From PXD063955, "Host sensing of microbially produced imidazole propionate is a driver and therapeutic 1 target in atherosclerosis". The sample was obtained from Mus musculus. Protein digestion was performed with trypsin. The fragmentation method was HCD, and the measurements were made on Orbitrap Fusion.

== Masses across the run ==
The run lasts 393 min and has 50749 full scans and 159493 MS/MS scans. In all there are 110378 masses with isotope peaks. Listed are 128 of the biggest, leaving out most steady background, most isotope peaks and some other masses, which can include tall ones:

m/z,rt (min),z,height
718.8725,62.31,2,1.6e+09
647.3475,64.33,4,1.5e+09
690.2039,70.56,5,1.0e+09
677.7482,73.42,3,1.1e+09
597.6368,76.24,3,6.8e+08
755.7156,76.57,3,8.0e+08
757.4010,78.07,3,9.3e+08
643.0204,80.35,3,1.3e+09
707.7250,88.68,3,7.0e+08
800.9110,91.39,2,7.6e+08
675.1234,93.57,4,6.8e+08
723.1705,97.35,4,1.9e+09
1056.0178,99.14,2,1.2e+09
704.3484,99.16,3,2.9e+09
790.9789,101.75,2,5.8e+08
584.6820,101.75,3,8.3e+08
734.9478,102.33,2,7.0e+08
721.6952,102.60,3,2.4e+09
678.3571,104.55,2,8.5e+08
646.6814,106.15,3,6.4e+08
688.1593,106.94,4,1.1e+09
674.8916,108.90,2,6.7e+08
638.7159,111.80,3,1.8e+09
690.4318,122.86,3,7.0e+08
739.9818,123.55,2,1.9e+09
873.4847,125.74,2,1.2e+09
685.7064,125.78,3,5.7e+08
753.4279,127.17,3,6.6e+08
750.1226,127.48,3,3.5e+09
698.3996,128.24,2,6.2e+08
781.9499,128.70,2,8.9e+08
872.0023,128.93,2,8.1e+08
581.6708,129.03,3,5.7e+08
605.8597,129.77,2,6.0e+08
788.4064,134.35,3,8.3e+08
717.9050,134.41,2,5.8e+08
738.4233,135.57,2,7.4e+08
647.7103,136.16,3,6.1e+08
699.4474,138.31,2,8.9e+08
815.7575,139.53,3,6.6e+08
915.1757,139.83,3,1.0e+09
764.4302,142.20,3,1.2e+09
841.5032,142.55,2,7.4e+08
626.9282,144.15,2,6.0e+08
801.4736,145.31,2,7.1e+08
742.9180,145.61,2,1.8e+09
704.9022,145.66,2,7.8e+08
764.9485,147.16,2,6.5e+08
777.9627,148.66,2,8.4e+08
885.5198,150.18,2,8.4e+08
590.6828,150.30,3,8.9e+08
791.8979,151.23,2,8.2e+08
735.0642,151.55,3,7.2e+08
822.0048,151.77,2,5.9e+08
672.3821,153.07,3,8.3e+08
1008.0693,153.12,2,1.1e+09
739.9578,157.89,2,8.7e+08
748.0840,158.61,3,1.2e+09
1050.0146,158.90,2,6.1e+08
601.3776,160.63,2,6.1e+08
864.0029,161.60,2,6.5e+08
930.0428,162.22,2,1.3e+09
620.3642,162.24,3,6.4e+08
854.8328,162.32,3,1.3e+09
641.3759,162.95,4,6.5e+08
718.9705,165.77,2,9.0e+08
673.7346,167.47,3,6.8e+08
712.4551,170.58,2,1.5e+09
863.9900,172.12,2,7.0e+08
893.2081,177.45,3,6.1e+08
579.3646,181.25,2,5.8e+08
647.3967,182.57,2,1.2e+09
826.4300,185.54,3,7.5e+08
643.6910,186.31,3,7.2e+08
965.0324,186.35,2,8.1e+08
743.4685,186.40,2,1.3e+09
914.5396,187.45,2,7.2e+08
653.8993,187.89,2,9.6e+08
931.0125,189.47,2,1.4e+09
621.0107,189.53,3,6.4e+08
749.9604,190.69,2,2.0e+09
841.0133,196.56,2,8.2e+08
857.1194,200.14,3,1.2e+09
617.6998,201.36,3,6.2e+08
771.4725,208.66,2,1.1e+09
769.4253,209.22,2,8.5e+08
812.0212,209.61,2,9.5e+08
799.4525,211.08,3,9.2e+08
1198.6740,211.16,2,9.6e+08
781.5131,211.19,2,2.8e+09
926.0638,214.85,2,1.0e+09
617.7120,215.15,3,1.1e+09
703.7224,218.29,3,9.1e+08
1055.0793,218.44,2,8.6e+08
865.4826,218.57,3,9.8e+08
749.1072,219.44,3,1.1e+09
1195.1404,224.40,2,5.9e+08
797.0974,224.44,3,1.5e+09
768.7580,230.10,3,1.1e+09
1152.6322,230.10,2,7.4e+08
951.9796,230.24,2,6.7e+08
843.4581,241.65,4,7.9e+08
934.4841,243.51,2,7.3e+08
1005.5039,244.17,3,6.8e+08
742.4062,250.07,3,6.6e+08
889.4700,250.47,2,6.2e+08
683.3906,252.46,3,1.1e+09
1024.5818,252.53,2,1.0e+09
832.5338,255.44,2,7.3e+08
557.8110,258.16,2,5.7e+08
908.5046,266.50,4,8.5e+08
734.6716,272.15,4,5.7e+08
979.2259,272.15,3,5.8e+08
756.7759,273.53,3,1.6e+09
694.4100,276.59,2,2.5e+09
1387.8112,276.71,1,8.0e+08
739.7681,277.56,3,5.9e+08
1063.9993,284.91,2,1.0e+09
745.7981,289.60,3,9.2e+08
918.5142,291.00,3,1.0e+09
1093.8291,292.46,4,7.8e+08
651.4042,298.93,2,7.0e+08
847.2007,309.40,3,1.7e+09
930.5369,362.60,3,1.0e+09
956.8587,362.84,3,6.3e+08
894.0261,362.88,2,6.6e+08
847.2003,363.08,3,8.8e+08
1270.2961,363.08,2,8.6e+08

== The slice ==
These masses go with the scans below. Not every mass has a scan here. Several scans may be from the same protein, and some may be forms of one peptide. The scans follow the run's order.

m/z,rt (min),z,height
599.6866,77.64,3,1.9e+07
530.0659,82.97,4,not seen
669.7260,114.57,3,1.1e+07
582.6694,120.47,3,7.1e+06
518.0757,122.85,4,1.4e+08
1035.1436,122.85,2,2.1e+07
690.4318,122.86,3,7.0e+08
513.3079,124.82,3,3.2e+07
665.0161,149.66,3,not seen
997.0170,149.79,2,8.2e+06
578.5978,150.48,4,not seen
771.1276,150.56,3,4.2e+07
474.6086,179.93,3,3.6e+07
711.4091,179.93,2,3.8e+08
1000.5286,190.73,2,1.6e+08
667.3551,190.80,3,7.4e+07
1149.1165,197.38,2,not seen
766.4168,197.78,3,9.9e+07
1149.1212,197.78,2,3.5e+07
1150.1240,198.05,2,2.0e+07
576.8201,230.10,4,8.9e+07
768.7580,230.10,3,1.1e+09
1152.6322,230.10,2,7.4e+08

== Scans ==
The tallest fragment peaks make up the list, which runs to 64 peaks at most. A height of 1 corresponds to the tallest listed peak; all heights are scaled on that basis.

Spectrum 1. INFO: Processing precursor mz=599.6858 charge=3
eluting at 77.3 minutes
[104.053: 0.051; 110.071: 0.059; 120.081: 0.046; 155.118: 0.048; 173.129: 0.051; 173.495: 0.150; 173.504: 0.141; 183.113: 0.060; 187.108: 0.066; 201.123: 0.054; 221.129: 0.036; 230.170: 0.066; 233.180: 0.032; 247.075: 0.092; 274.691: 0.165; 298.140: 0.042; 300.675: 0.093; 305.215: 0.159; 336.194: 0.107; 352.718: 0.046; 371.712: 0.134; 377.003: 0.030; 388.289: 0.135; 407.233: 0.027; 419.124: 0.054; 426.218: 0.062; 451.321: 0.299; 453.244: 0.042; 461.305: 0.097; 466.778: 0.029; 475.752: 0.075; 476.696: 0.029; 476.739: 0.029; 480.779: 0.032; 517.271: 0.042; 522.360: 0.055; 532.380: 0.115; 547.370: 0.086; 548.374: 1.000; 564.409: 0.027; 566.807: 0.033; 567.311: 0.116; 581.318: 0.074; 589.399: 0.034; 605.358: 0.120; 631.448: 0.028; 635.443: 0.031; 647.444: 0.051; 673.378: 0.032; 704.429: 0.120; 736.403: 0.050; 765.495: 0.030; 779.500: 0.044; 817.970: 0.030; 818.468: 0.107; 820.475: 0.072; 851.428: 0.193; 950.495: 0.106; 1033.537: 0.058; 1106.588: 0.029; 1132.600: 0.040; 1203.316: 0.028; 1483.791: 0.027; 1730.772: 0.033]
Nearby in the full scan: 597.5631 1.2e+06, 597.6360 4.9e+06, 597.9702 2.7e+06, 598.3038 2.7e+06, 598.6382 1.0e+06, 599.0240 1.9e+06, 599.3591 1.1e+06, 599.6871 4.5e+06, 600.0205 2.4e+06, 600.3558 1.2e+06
Call: VK(tmtpro)GDMDVTVPK(tmtpro) (firm)
From: AHNAK nucleoprotein (Ahnak, E9Q616)
Ion assignments:
m/z 451.32: y1
m/z 548.37: y2
m/z 274.69: y2^2
m/z 647.44: y3
m/z 532.38: b2
m/z 589.40: b3
m/z 704.43: b4
m/z 352.72: b4^2
m/z 950.50: b6
m/z 475.75: b6^2
m/z 1132.60: b8-H2O
m/z 566.81: b8-H2O^2
m/z 419.12: int(GDMD)
m/z 605.36: int(K(tmtpro)GD)
m/z 736.40: int(K(tmtpro)GDM)
m/z 104.05: M immonium
m/z 305.22: intact tag

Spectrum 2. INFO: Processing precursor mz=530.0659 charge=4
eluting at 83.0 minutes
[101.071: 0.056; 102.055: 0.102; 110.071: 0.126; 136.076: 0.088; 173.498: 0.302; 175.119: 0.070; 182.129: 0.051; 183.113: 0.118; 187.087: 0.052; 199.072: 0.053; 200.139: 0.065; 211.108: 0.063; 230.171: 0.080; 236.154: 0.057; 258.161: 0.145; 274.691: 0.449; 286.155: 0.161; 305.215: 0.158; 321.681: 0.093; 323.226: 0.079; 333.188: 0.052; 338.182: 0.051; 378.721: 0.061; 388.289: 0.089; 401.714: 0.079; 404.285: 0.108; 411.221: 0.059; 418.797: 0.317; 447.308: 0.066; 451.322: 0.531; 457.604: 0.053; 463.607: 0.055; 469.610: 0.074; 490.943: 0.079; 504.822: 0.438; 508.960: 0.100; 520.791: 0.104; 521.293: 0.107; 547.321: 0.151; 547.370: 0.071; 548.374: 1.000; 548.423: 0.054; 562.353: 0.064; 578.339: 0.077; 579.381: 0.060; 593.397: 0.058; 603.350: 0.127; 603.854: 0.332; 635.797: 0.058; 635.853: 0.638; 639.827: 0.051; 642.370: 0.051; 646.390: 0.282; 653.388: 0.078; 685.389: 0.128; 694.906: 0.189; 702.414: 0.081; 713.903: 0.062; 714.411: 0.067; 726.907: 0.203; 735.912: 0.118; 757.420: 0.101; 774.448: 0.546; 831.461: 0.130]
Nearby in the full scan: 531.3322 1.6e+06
Against scan 1, this peptide measures about 320.20 Da heavier. Shared peaks include that scan's y1, y2 and y2^2. Shifted by that mass, divided by the ion's charge: scan 1's b6^2 to 635.85.
Call: (tmtpro)-VK(tmtpro)GDM(ox)DVTVPK(tmtpro) (firm)
From: AHNAK nucleoprotein (Ahnak, E9Q616)
Ion assignments:
m/z 451.32: y1
m/z 548.37: y2
m/z 274.69: y2^2
m/z 404.29: b1
m/z 418.80: b2^2
m/z 447.31: b3^2
m/z 504.82: b4^2
m/z 578.34: b5^2
m/z 635.85: b6^2
m/z 685.39: b7^2
m/z 735.91: b8^2
m/z 726.91: b8-H2O^2
m/z 305.22: intact tag

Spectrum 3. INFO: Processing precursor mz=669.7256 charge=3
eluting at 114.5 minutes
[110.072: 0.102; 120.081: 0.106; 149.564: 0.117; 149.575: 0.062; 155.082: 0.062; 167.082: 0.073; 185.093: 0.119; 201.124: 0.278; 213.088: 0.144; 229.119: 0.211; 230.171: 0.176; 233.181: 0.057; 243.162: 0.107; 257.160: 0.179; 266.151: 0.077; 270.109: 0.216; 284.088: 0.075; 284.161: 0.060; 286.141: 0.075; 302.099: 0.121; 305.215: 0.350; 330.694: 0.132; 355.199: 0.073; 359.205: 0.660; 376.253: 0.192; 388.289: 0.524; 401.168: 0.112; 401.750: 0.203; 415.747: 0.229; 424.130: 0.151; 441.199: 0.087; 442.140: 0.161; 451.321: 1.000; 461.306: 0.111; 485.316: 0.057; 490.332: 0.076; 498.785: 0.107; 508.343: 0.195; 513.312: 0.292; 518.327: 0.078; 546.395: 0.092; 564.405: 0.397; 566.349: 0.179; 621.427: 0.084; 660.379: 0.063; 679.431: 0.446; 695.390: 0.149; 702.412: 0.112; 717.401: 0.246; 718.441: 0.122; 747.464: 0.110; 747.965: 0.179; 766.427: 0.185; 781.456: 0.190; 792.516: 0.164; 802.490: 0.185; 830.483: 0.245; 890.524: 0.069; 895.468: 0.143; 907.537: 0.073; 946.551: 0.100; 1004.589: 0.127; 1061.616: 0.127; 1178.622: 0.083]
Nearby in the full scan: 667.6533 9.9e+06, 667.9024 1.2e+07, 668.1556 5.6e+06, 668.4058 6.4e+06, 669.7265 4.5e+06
Call: VEGDLK(tmtpro)GPDIDIK(tmtpro) (firm)
From: AHNAK nucleoprotein (Ahnak, E9Q616)
Ion assignments:
m/z 451.32: y1
m/z 564.41: y2
m/z 679.43: y3
m/z 792.52: y4
m/z 907.54: y5
m/z 1004.59: y6
m/z 1061.62: y7
m/z 747.46: y8^2
m/z 229.12: b2
m/z 286.14: b3
m/z 401.17: b4
m/z 946.55: b6
m/z 546.40: y2-H2O
m/z 890.52: y5-NH3
m/z 201.12: a2
m/z 270.11: int(GPD)
m/z 284.09: int(EGD-H2O)
m/z 302.10: int(EGD)
m/z 441.20: int(PDID)
m/z 702.41: int(K(tmtpro)GPD)
m/z 718.44: int(GDLK(tmtpro))
m/z 305.22: intact tag
m/z 747.97: y8^2 13C

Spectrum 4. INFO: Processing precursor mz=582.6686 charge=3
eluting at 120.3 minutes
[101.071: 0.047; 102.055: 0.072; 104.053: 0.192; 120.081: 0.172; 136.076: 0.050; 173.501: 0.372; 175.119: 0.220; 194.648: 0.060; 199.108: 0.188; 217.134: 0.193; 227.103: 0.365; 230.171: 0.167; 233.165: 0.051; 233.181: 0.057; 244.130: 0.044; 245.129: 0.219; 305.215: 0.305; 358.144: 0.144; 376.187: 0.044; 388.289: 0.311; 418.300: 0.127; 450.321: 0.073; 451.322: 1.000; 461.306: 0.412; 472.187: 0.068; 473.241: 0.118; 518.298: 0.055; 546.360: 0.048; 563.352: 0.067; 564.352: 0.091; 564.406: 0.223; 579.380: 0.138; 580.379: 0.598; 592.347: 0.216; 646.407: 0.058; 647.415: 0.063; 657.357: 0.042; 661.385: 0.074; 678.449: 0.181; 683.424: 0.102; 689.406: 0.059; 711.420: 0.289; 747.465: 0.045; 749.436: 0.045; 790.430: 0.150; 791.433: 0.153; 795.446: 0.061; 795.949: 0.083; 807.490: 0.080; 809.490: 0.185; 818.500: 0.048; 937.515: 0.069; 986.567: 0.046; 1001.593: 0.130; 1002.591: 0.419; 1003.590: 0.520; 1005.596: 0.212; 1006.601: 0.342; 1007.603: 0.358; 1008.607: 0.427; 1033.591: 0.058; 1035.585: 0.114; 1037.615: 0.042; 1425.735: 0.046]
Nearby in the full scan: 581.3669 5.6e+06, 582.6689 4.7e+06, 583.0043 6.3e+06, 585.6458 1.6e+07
Call: FK(tmtpro)MPEMNIK(tmtpro) (firm)
From: AHNAK nucleoprotein (Ahnak, E9Q616)
Ion assignments:
m/z 451.32: y1
m/z 564.41: y2
m/z 678.45: y3
m/z 809.49: y4
m/z 1035.59: y6
m/z 518.30: y6^2
m/z 580.38: b2
m/z 711.42: b3
m/z 937.52: b5
m/z 563.35: b2-NH3
m/z 683.42: a3
m/z 358.14: int(MPE)
m/z 472.19: int(PEMN)
m/z 102.06: E immonium
m/z 104.05: M immonium
m/z 120.08: F immonium
m/z 305.22: intact tag

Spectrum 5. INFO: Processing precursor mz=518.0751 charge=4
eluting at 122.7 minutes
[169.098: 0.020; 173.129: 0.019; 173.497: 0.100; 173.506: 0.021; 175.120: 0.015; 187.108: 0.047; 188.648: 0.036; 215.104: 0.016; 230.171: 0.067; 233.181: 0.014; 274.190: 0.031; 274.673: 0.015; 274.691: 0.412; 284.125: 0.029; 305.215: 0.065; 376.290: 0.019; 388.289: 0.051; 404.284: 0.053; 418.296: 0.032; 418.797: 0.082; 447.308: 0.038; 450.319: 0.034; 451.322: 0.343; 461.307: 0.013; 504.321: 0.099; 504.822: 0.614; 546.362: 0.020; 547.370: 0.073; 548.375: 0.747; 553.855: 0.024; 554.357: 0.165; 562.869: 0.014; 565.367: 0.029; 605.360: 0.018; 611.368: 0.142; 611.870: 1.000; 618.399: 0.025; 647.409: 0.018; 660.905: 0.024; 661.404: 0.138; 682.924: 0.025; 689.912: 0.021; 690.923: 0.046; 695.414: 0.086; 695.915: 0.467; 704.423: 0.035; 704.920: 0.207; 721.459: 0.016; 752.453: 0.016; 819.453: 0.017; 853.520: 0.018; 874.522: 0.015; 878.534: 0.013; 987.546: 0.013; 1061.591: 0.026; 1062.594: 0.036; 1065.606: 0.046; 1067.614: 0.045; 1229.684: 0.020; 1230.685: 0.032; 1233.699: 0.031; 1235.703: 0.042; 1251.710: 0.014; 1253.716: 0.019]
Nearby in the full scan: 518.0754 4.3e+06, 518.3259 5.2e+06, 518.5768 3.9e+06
Call: (tmtpro)-VK(tmtpro)GDVDVSLPK(tmtpro) (good)
From: AHNAK nucleoprotein (Ahnak, E9Q616)
Ion assignments:
m/z 451.32: y1
m/z 548.38: y2
m/z 274.69: y2^2
m/z 1233.70: y9
m/z 404.28: b1
m/z 418.80: b2^2
m/z 447.31: b3^2
m/z 504.82: b4^2
m/z 554.36: b5^2
m/z 611.87: b6^2
m/z 661.40: b7^2
m/z 704.92: b8^2
m/z 695.92: b8-H2O^2
m/z 752.45: b9-H2O^2
m/z 376.29: a1
m/z 169.10: int(VS-H2O)
m/z 187.11: int(VS)
m/z 215.10: int(DV)
m/z 605.36: int(K(tmtpro)GD)
m/z 305.22: intact tag

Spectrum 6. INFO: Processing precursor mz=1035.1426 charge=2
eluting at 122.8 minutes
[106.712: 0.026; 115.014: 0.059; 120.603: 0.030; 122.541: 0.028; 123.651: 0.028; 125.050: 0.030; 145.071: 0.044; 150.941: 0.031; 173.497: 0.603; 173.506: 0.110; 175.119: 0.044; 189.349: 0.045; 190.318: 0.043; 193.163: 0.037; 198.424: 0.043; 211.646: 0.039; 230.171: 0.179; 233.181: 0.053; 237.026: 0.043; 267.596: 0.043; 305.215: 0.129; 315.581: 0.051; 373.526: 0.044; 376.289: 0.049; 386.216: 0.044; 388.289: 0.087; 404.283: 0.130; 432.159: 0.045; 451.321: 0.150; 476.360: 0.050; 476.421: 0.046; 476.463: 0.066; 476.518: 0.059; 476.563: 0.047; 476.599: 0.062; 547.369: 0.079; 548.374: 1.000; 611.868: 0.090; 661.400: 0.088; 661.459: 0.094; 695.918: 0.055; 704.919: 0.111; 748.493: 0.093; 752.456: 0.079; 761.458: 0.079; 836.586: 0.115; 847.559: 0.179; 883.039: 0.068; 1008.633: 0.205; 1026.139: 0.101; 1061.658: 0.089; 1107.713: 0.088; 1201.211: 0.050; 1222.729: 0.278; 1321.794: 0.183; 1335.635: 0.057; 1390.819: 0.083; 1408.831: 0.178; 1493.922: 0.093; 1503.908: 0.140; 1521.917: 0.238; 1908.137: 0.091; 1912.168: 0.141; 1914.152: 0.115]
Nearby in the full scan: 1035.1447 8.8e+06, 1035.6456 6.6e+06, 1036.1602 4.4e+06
The same neutral mass as scan 5, in a different charge state and at about the same time. The peaks in common include scan 5's b1, b6^2, b7^2, b8^2, y1 and y2.
Call: (tmtpro)-VK(tmtpro)GDVDVSLPK(tmtpro) (firm)
From: AHNAK nucleoprotein (Ahnak, E9Q616)
Ion assignments:
m/z 451.32: y1
m/z 548.37: y2
m/z 661.46: y3
m/z 748.49: y4
m/z 847.56: y5
m/z 1061.66: y7
m/z 404.28: b1
m/z 836.59: b2
m/z 1008.63: b4
m/z 1107.71: b5
m/z 1222.73: b6
m/z 611.87: b6^2
m/z 1321.79: b7
m/z 661.40: b7^2
m/z 1408.83: b8
m/z 704.92: b8^2
m/z 1521.92: b9
m/z 761.46: b9^2
m/z 1390.82: b8-H2O
m/z 695.92: b8-H2O^2
m/z 1503.91: b9-H2O
m/z 752.46: b9-H2O^2
m/z 376.29: a1
m/z 1493.92: a9
m/z 1026.14: prec-H2O^2
m/z 305.22: intact tag

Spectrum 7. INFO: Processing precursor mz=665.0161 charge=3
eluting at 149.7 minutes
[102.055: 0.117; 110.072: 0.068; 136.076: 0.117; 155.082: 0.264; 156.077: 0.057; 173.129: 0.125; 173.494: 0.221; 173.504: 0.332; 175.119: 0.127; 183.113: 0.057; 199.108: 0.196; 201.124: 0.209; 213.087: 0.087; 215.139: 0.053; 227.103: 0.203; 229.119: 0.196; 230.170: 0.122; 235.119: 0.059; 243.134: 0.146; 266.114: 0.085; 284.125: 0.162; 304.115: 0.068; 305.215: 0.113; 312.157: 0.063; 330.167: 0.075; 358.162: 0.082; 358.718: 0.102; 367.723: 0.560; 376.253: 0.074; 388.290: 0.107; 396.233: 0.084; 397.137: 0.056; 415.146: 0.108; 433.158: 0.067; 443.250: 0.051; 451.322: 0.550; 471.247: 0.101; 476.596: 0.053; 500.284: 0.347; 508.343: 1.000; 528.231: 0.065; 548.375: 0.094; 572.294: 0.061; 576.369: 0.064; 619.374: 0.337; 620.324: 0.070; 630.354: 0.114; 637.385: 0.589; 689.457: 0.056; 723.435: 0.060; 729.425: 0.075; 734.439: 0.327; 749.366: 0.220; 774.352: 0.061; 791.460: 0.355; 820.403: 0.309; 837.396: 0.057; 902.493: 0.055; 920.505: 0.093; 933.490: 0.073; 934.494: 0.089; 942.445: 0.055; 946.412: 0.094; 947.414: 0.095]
Call: LDIETSDVSLEGPEGK(tmtpro) (firm)
From: AHNAK nucleoprotein (Ahnak, E9Q616)
Ion assignments:
m/z 451.32: y1
m/z 508.34: y2
m/z 637.39: y3
m/z 734.44: y4
m/z 367.72: y4^2
m/z 791.46: y5
m/z 396.23: y5^2
m/z 920.51: y6
m/z 229.12: b2
m/z 471.25: b4
m/z 572.29: b5
m/z 774.35: b7
m/z 619.37: y3-H2O
m/z 358.72: y4-H2O^2
m/z 902.49: y6-H2O
m/z 942.45: b9-H2O
m/z 201.12: a2
m/z 443.25: a4
m/z 155.08: int(GP)
m/z 199.11: int(PE-CO)
m/z 215.14: int(IE-CO)
m/z 227.10: int(PE)
m/z 243.13: int(IE)
m/z 266.11: int(EGP-H2O)
m/z 284.13: int(EGP)
m/z 304.12: int(TSD)
m/z 312.16: int(SLE-H2O)
m/z 330.17: int(SLE)
m/z 358.16: int(DIE)
m/z 433.16: int(ETSD)
m/z 102.06: E immonium
m/z 305.22: intact tag

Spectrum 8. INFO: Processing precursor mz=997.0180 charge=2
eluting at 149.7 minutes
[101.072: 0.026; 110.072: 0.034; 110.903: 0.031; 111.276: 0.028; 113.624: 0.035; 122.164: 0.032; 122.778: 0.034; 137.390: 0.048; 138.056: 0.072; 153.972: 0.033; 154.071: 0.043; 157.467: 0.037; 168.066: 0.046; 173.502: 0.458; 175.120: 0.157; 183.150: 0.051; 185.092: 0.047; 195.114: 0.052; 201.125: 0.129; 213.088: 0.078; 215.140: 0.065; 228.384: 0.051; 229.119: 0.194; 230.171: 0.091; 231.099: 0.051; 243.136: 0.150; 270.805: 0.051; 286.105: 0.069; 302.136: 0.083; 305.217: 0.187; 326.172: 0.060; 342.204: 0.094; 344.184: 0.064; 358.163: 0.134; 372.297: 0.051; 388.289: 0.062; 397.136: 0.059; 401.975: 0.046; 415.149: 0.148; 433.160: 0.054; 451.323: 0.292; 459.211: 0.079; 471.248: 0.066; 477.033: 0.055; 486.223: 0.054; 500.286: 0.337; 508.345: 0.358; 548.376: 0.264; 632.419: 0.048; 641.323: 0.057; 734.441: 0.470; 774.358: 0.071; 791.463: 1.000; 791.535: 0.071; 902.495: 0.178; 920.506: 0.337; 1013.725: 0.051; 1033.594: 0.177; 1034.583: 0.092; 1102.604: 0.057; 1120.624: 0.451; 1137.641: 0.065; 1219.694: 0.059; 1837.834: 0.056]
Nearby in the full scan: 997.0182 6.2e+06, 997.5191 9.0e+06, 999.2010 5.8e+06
The same neutral mass as scan 7, in a different charge state and at about the same time. Shared peaks include that scan's b2, b4, b7, y1, y2, y4, y5 and y6.
Call: LDIETSDVSLEGPEGK(tmtpro) (firm)
From: AHNAK nucleoprotein (Ahnak, E9Q616)
Ion assignments:
m/z 451.32: y1
m/z 508.35: y2
m/z 734.44: y4
m/z 791.46: y5
m/z 920.51: y6
m/z 1033.59: y7
m/z 1120.62: y8
m/z 1219.69: y9
m/z 229.12: b2
m/z 342.20: b3
m/z 471.25: b4
m/z 774.36: b7
m/z 902.50: y6-H2O
m/z 1102.60: y8-H2O
m/z 641.32: b6-H2O
m/z 201.13: a2
m/z 213.09: int(ET-H2O)
m/z 215.14: int(IE-CO)
m/z 231.10: int(ET)
m/z 243.14: int(IE)
m/z 302.14: int(SDV)
m/z 326.17: int(IET-H2O)
m/z 344.18: int(IET)
m/z 358.16: int(DIE)
m/z 433.16: int(ETSD)
m/z 459.21: int(DIET)
m/z 305.22: intact tag

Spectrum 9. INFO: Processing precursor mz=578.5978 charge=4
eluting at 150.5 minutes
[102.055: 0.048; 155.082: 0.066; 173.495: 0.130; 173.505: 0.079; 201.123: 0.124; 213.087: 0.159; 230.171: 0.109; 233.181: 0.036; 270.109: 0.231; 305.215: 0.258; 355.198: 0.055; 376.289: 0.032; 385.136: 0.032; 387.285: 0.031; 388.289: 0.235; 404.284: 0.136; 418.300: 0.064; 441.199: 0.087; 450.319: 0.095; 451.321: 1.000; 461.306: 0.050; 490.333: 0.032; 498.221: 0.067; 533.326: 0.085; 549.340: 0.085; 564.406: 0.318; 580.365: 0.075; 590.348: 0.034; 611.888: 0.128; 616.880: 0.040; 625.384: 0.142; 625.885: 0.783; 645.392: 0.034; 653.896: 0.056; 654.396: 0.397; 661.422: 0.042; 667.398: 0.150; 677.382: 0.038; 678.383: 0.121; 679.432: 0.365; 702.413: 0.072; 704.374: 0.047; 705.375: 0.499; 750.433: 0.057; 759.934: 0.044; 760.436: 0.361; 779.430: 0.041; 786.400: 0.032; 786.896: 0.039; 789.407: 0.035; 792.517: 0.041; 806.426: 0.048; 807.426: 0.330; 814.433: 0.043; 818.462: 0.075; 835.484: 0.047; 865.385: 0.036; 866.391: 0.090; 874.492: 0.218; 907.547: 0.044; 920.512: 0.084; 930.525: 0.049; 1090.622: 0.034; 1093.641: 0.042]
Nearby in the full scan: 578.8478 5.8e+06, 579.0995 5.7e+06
Against scan 3, the neutral mass is about 304.21 Da heavier. Recurring here: scan 3's y1, y2, y3, y4 and y5. Shifted by that mass: scan 3's b2 to 533.33, b3 to 590.35, b4 to 705.38.
Call: (tmtpro)-VEGDLK(tmtpro)GPDIDIK(tmtpro) (firm)
From: AHNAK nucleoprotein (Ahnak, E9Q616)
Ion assignments:
m/z 451.32: y1
m/z 564.41: y2
m/z 679.43: y3
m/z 792.52: y4
m/z 907.55: y5
m/z 404.28: b1
m/z 533.33: b2
m/z 590.35: b3
m/z 705.38: b4
m/z 818.46: b5
m/z 625.89: b6^2
m/z 654.40: b7^2
m/z 760.44: b9^2
m/z 874.49: b11^2
m/z 661.42: y3-H2O
m/z 616.88: b6-H2O^2
m/z 645.39: b7-H2O^2
m/z 376.29: a1
m/z 677.38: a4
m/z 155.08: int(GP)
m/z 213.09: int(PD)
m/z 270.11: int(GPD)
m/z 441.20: int(PDID)
m/z 490.33: int(K(tmtpro)G)
m/z 702.41: int(K(tmtpro)GPD)
m/z 102.06: E immonium
m/z 305.22: intact tag
Probable co-eluting peptide: (tmtpro)-LMEEIM(ox)SEK(tmtpro), 3+, precursor 578.65. Ions: b2 549.34, y2 580.37, y3 667.40, b3 678.38, b4 807.43, y4 814.43, b5 920.51

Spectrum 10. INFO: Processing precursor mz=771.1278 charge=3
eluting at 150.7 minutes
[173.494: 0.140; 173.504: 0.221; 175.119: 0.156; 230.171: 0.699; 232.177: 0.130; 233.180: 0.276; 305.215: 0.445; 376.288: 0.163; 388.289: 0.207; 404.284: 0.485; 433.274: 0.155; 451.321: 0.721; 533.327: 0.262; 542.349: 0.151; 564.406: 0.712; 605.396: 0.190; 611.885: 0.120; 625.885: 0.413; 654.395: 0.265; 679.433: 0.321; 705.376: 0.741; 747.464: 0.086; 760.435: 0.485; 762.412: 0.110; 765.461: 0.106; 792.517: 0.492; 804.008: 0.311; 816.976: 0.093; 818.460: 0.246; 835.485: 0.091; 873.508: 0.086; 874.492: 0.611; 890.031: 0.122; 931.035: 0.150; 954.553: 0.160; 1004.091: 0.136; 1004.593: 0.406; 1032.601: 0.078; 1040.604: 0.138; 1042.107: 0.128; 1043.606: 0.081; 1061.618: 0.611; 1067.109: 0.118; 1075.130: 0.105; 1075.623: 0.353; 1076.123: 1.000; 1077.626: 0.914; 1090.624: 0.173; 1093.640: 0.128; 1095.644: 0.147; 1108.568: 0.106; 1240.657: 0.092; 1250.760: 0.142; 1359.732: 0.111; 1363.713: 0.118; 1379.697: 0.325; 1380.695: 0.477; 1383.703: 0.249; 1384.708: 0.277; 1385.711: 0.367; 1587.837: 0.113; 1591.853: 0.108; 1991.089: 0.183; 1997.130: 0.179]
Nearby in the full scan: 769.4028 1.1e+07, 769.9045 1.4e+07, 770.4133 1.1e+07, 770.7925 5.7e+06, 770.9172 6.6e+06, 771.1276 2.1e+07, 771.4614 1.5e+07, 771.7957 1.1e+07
The same neutral mass as scan 9, in a different charge state and at about the same time. Recurring here: that scan's b6^2, b7^2, b9^2, b11^2, y1, y2, y3 and y4.
Call: (tmtpro)-VEGDLK(tmtpro)GPDIDIK(tmtpro) (firm)
From: AHNAK nucleoprotein (Ahnak, E9Q616)
Ion assignments:
m/z 451.32: y1
m/z 564.41: y2
m/z 679.43: y3
m/z 792.52: y4
m/z 1004.59: y6
m/z 1061.62: y7
m/z 747.46: y8^2
m/z 804.01: y9^2
m/z 890.03: y11^2
m/z 954.55: y12^2
m/z 404.28: b1
m/z 533.33: b2
m/z 705.38: b4
m/z 818.46: b5
m/z 1250.76: b6
m/z 625.89: b6^2
m/z 654.40: b7^2
m/z 760.44: b9^2
m/z 816.98: b10^2
m/z 874.49: b11^2
m/z 931.04: b12^2
m/z 1043.61: y7-H2O
m/z 376.29: a1
m/z 765.46: prec-NH3^3
m/z 305.22: intact tag

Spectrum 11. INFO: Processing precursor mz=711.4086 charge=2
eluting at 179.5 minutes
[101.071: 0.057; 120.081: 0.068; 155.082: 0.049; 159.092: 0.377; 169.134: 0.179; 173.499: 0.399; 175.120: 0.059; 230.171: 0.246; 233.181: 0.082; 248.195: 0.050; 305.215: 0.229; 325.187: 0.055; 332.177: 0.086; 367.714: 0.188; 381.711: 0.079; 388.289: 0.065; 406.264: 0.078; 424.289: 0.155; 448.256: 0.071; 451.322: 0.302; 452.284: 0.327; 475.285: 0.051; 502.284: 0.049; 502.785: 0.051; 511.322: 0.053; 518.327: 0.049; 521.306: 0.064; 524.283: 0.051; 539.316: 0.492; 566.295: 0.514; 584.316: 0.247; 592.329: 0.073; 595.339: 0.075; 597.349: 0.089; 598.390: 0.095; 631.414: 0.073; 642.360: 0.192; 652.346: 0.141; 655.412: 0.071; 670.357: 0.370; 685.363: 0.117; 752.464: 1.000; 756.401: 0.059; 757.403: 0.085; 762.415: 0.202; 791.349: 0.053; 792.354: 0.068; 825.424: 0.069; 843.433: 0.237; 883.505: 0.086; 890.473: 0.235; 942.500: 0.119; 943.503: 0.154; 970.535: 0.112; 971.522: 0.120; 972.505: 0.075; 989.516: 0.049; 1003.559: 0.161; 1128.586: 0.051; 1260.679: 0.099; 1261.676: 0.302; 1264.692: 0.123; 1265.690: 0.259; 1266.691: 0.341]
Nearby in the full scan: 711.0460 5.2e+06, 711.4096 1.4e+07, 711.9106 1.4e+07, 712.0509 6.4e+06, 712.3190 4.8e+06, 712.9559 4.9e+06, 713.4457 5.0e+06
Call: (tmtpro)-FSMPGFK(tmtpro) (firm)
From: AHNAK nucleoprotein (Ahnak, E9Q616)
Ion assignments:
m/z 451.32: y1
m/z 598.39: y2
m/z 655.41: y3
m/z 752.46: y4
m/z 883.51: y5
m/z 970.54: y6
m/z 452.28: b1
m/z 539.32: b2
m/z 670.36: b3
m/z 521.31: b2-H2O
m/z 652.35: b3-H2O
m/z 424.29: a1
m/z 511.32: a2
m/z 642.36: a3
m/z 120.08: F immonium
m/z 305.22: intact tag
Probable co-eluting peptide: (tmtpro)-TC(cam)PVQLWVSATPPAGSR, 3+, precursor 711.05. Ions: y1 175.12, b2 566.30, y6 584.32, y7 685.36, y8 756.40, b4 762.42, y9 843.43, b5 890.47, y10 942.50, b6 1003.56, y11 1128.59

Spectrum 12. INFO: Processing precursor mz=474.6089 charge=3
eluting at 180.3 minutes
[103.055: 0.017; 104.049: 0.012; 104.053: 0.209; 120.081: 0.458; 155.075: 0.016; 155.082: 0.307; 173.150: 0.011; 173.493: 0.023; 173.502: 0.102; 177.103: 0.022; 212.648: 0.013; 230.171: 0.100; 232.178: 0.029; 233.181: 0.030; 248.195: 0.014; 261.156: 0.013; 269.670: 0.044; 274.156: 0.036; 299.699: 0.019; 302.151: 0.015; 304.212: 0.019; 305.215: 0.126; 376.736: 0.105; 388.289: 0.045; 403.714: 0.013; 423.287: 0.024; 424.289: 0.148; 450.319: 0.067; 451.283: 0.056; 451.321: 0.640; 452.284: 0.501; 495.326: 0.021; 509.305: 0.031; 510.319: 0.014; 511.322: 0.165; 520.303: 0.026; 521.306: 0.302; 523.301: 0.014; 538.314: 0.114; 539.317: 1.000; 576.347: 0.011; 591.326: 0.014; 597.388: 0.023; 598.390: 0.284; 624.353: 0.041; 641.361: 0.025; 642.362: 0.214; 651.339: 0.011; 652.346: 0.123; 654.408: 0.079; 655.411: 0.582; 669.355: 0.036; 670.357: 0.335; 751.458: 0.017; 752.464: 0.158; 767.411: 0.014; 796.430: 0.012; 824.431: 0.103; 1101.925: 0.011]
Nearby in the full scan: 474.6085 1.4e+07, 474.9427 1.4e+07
Same neutral mass as scan 11, in a different charge state. The peaks in common include that scan's b1, b2, b3, y1, y2, y3 and y4.
Call: (tmtpro)-FSMPGFK(tmtpro) (firm)
From: AHNAK nucleoprotein (Ahnak, E9Q616)
Ion assignments:
m/z 451.32: y1
m/z 598.39: y2
m/z 299.70: y2^2
m/z 655.41: y3
m/z 752.46: y4
m/z 376.74: y4^2
m/z 452.28: b1
m/z 539.32: b2
m/z 670.36: b3
m/z 767.41: b4
m/z 824.43: b5
m/z 521.31: b2-H2O
m/z 652.35: b3-H2O
m/z 424.29: a1
m/z 511.32: a2
m/z 642.36: a3
m/z 155.08: int(PG)
m/z 302.15: int(PGF)
m/z 104.05: M immonium
m/z 120.08: F immonium
m/z 305.22: intact tag

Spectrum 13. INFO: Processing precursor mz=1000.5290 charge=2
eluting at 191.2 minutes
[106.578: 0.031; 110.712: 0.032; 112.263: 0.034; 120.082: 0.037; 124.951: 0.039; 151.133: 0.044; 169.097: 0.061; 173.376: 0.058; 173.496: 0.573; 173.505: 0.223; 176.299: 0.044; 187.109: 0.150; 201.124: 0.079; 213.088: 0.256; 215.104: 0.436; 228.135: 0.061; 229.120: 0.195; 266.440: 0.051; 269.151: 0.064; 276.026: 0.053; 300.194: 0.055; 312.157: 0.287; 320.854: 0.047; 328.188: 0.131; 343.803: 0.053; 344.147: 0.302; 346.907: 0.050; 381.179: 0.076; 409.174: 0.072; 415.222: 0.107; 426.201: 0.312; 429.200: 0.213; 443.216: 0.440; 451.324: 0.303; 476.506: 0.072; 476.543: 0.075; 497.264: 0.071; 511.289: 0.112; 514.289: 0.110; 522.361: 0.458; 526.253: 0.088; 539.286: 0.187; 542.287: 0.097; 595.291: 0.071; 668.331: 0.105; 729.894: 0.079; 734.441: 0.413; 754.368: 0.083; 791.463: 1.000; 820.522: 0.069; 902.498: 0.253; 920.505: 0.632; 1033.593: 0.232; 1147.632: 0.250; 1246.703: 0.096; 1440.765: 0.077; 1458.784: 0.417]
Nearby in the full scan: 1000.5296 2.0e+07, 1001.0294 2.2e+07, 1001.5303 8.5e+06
Call: VDIDVPDVNIEGPDAK(tmtpro) (firm)
From: AHNAK nucleoprotein (Ahnak, E9Q616)
Ion assignments:
m/z 451.32: y1
m/z 522.36: y2
m/z 734.44: y4
m/z 791.46: y5
m/z 920.51: y6
m/z 1033.59: y7
m/z 1147.63: y8
m/z 1246.70: y9
m/z 1458.78: y11
m/z 729.89: y11^2
m/z 215.10: b2
m/z 328.19: b3
m/z 443.22: b4
m/z 542.29: b5
m/z 754.37: b7
m/z 902.50: y6-H2O
m/z 1440.77: y11-H2O
m/z 187.11: a2
m/z 300.19: a3
m/z 415.22: a4
m/z 514.29: a5
m/z 201.12: int(DI-CO)
m/z 213.09: int(PD)
m/z 228.14: int(NI)
m/z 229.12: int(DI)
m/z 312.16: int(DVP)
m/z 344.15: int(DID)
m/z 426.20: int(PDVN)
m/z 539.29: int(PDVNI)
m/z 668.33: int(PDVNIE)

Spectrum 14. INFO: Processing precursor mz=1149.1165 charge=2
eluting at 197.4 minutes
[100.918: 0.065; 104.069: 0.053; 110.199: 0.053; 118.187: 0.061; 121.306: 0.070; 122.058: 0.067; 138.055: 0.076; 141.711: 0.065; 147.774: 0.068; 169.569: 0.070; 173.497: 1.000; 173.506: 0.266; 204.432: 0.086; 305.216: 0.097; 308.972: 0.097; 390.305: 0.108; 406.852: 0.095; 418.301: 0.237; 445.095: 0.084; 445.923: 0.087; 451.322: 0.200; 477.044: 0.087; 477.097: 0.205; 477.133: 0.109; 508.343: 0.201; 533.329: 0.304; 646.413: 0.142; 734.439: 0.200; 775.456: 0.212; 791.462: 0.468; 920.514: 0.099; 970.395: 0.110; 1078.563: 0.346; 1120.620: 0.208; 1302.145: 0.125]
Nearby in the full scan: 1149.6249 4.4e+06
Compared with scan 7, this peptide measures about 304.19 Da heavier. The peaks in common include that scan's y1, y2, y4 and y5. Moved by the same mass: scan 7's b4 to 775.46, b7 to 1078.56.
Call: (tmtpro)-LDIETSDVSLEGPEGK(tmtpro) (good)
From: AHNAK nucleoprotein (Ahnak, E9Q616)
Ion assignments:
m/z 451.32: y1
m/z 508.34: y2
m/z 734.44: y4
m/z 791.46: y5
m/z 1120.62: y8
m/z 418.30: b1
m/z 533.33: b2
m/z 646.41: b3
m/z 775.46: b4
m/z 1078.56: b7
m/z 390.31: a1
m/z 305.22: intact tag

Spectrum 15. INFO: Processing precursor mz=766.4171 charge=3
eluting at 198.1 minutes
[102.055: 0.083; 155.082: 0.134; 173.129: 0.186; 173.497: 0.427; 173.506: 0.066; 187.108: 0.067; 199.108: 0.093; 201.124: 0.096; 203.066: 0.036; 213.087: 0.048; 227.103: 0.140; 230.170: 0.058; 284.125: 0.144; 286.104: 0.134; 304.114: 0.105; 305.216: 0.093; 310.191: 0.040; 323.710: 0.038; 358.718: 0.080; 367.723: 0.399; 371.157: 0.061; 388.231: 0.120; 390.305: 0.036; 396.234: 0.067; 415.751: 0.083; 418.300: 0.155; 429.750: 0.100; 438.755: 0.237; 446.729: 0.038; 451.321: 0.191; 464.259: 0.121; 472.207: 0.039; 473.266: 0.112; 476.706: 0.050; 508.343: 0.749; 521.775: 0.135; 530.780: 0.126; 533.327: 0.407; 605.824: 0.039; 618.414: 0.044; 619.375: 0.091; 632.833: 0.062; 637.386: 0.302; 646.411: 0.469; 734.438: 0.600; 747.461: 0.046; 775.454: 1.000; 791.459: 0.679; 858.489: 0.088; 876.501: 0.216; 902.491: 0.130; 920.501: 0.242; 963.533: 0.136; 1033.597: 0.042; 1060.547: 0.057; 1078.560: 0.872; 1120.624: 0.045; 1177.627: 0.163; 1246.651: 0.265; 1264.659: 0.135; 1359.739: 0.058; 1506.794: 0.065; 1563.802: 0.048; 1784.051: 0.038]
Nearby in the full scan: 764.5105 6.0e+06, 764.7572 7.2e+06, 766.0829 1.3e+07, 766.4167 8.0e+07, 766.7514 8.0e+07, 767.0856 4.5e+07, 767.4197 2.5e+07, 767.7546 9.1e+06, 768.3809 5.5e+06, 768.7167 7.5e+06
The same neutral mass as scan 14, at another charge. Shared peaks include scan 14's b3, b4, b7, y1, y2, y4, y5 and y8.
Call: (tmtpro)-LDIETSDVSLEGPEGK(tmtpro) (firm)
From: AHNAK nucleoprotein (Ahnak, E9Q616)
Ion assignments:
m/z 451.32: y1
m/z 508.34: y2
m/z 637.39: y3
m/z 734.44: y4
m/z 367.72: y4^2
m/z 791.46: y5
m/z 396.23: y5^2
m/z 920.50: y6
m/z 1120.62: y8
m/z 418.30: b1
m/z 533.33: b2
m/z 646.41: b3
m/z 775.45: b4
m/z 876.50: b5
m/z 963.53: b6
m/z 1078.56: b7
m/z 1177.63: b8
m/z 1264.66: b9
m/z 1506.79: b11
m/z 1563.80: b12
m/z 619.38: y3-H2O
m/z 310.19: y3-H2O^2
m/z 358.72: y4-H2O^2
m/z 902.49: y6-H2O
m/z 858.49: b5-H2O
m/z 1060.55: b7-H2O
m/z 1246.65: b9-H2O
m/z 1359.74: b10-H2O
m/z 390.31: a1
m/z 618.41: a3
m/z 747.46: a4
m/z 155.08: int(GP)
m/z 173.13: int(SL-CO)
m/z 187.11: int(VS)
m/z 199.11: int(PE-CO)
m/z 201.12: int(SL)
m/z 203.07: int(SD)
m/z 227.10: int(PE)
m/z 284.13: int(EGP)
m/z 286.10: int(TSD-H2O)
m/z 304.11: int(TSD)
m/z 102.06: E immonium
m/z 305.22: intact tag

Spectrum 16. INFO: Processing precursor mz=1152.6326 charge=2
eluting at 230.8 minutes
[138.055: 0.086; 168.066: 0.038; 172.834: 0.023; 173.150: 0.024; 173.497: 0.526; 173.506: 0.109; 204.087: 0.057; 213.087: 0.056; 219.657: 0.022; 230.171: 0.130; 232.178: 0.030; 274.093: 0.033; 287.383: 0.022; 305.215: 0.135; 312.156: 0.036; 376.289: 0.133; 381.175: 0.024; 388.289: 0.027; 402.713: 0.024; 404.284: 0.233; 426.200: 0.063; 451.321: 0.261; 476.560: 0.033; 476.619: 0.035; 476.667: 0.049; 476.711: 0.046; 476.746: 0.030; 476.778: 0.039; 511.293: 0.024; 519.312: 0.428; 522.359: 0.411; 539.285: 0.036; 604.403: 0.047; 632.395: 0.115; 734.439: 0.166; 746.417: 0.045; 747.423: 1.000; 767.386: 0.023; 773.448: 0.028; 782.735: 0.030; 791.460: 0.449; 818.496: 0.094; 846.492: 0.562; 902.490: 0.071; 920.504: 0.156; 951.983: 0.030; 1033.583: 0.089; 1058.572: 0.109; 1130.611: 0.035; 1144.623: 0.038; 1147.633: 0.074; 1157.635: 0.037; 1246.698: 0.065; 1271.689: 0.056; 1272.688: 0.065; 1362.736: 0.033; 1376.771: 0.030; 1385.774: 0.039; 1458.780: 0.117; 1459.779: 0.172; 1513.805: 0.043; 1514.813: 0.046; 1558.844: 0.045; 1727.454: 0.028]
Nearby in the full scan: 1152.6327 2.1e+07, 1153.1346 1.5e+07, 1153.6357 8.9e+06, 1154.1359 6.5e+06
Relative to scan 13, this peptide measures about 304.21 Da heavier. Shared peaks include scan 13's y2, y4, y5, y6, y7, y8, y9 and y11. Shifted by that mass: scan 13's b2 to 519.31, b3 to 632.40, b4 to 747.42, b5 to 846.49, b7 to 1058.57.
Call: (tmtpro)-VDIDVPDVNIEGPDAK(tmtpro) (firm)
From: AHNAK nucleoprotein (Ahnak, E9Q616)
Ion assignments:
m/z 451.32: y1
m/z 522.36: y2
m/z 734.44: y4
m/z 791.46: y5
m/z 920.50: y6
m/z 1033.58: y7
m/z 1147.63: y8
m/z 1246.70: y9
m/z 1458.78: y11
m/z 404.28: b1
m/z 519.31: b2
m/z 632.40: b3
m/z 747.42: b4
m/z 846.49: b5
m/z 1058.57: b7
m/z 1157.64: b8
m/z 1271.69: b9
m/z 1513.81: b11
m/z 773.45: y5-H2O
m/z 902.49: y6-H2O
m/z 1130.61: y8-NH3
m/z 376.29: a1
m/z 604.40: a3
m/z 818.50: a5
m/z 213.09: int(PD)
m/z 312.16: int(DVP)
m/z 426.20: int(PDVN)
m/z 539.29: int(PDVNI)
m/z 305.22: intact tag
m/z 1272.69: b9 13C
m/z 1459.78: y11 13C
m/z 1514.81: b11 13C

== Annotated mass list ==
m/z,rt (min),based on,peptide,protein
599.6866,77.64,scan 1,VK(tmtpro)GDMDVTVPK(tmtpro),Ahnak
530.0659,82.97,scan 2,(tmtpro)-VK(tmtpro)GDM(ox)DVTVPK(tmtpro),Ahnak
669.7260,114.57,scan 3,VEGDLK(tmtpro)GPDIDIK(tmtpro),Ahnak
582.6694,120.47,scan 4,FK(tmtpro)MPEMNIK(tmtpro),Ahnak
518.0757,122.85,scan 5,(tmtpro)-VK(tmtpro)GDVDVSLPK(tmtpro),Ahnak
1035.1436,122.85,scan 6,(tmtpro)-VK(tmtpro)GDVDVSLPK(tmtpro),Ahnak
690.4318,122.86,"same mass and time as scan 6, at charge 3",(tmtpro)-VK(tmtpro)GDVDVSLPK(tmtpro),Ahnak
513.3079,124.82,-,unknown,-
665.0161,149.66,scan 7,LDIETSDVSLEGPEGK(tmtpro),Ahnak
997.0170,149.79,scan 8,LDIETSDVSLEGPEGK(tmtpro),Ahnak
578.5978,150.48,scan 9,(tmtpro)-VEGDLK(tmtpro)GPDIDIK(tmtpro),Ahnak
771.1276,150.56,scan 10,(tmtpro)-VEGDLK(tmtpro)GPDIDIK(tmtpro),Ahnak
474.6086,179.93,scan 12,(tmtpro)-FSMPGFK(tmtpro),Ahnak
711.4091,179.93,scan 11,(tmtpro)-FSMPGFK(tmtpro),Ahnak
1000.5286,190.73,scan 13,VDIDVPDVNIEGPDAK(tmtpro),Ahnak
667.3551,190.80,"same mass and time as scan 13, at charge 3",VDIDVPDVNIEGPDAK(tmtpro),Ahnak
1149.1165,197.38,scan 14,(tmtpro)-LDIETSDVSLEGPEGK(tmtpro),Ahnak
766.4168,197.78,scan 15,(tmtpro)-LDIETSDVSLEGPEGK(tmtpro),Ahnak
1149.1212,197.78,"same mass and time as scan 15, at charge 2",(tmtpro)-LDIETSDVSLEGPEGK(tmtpro),Ahnak
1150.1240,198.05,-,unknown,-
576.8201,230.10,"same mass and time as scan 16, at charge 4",(tmtpro)-VDIDVPDVNIEGPDAK(tmtpro),Ahnak
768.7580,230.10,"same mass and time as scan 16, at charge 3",(tmtpro)-VDIDVPDVNIEGPDAK(tmtpro),Ahnak
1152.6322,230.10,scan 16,(tmtpro)-VDIDVPDVNIEGPDAK(tmtpro),Ahnak

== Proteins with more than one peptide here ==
- Scans 1, 2, 3, 4, 5, 6, 7, 8, 9, 10, 11, 12, 13, 14, 15 and 16: 7 peptides of AHNAK nucleoprotein (Ahnak, E9Q616). These scans cover residues 1161-1176, 1208-1218, 1261-1267, 1287-1302, 1308-1316 and 1332-1355 of its 5656 residues.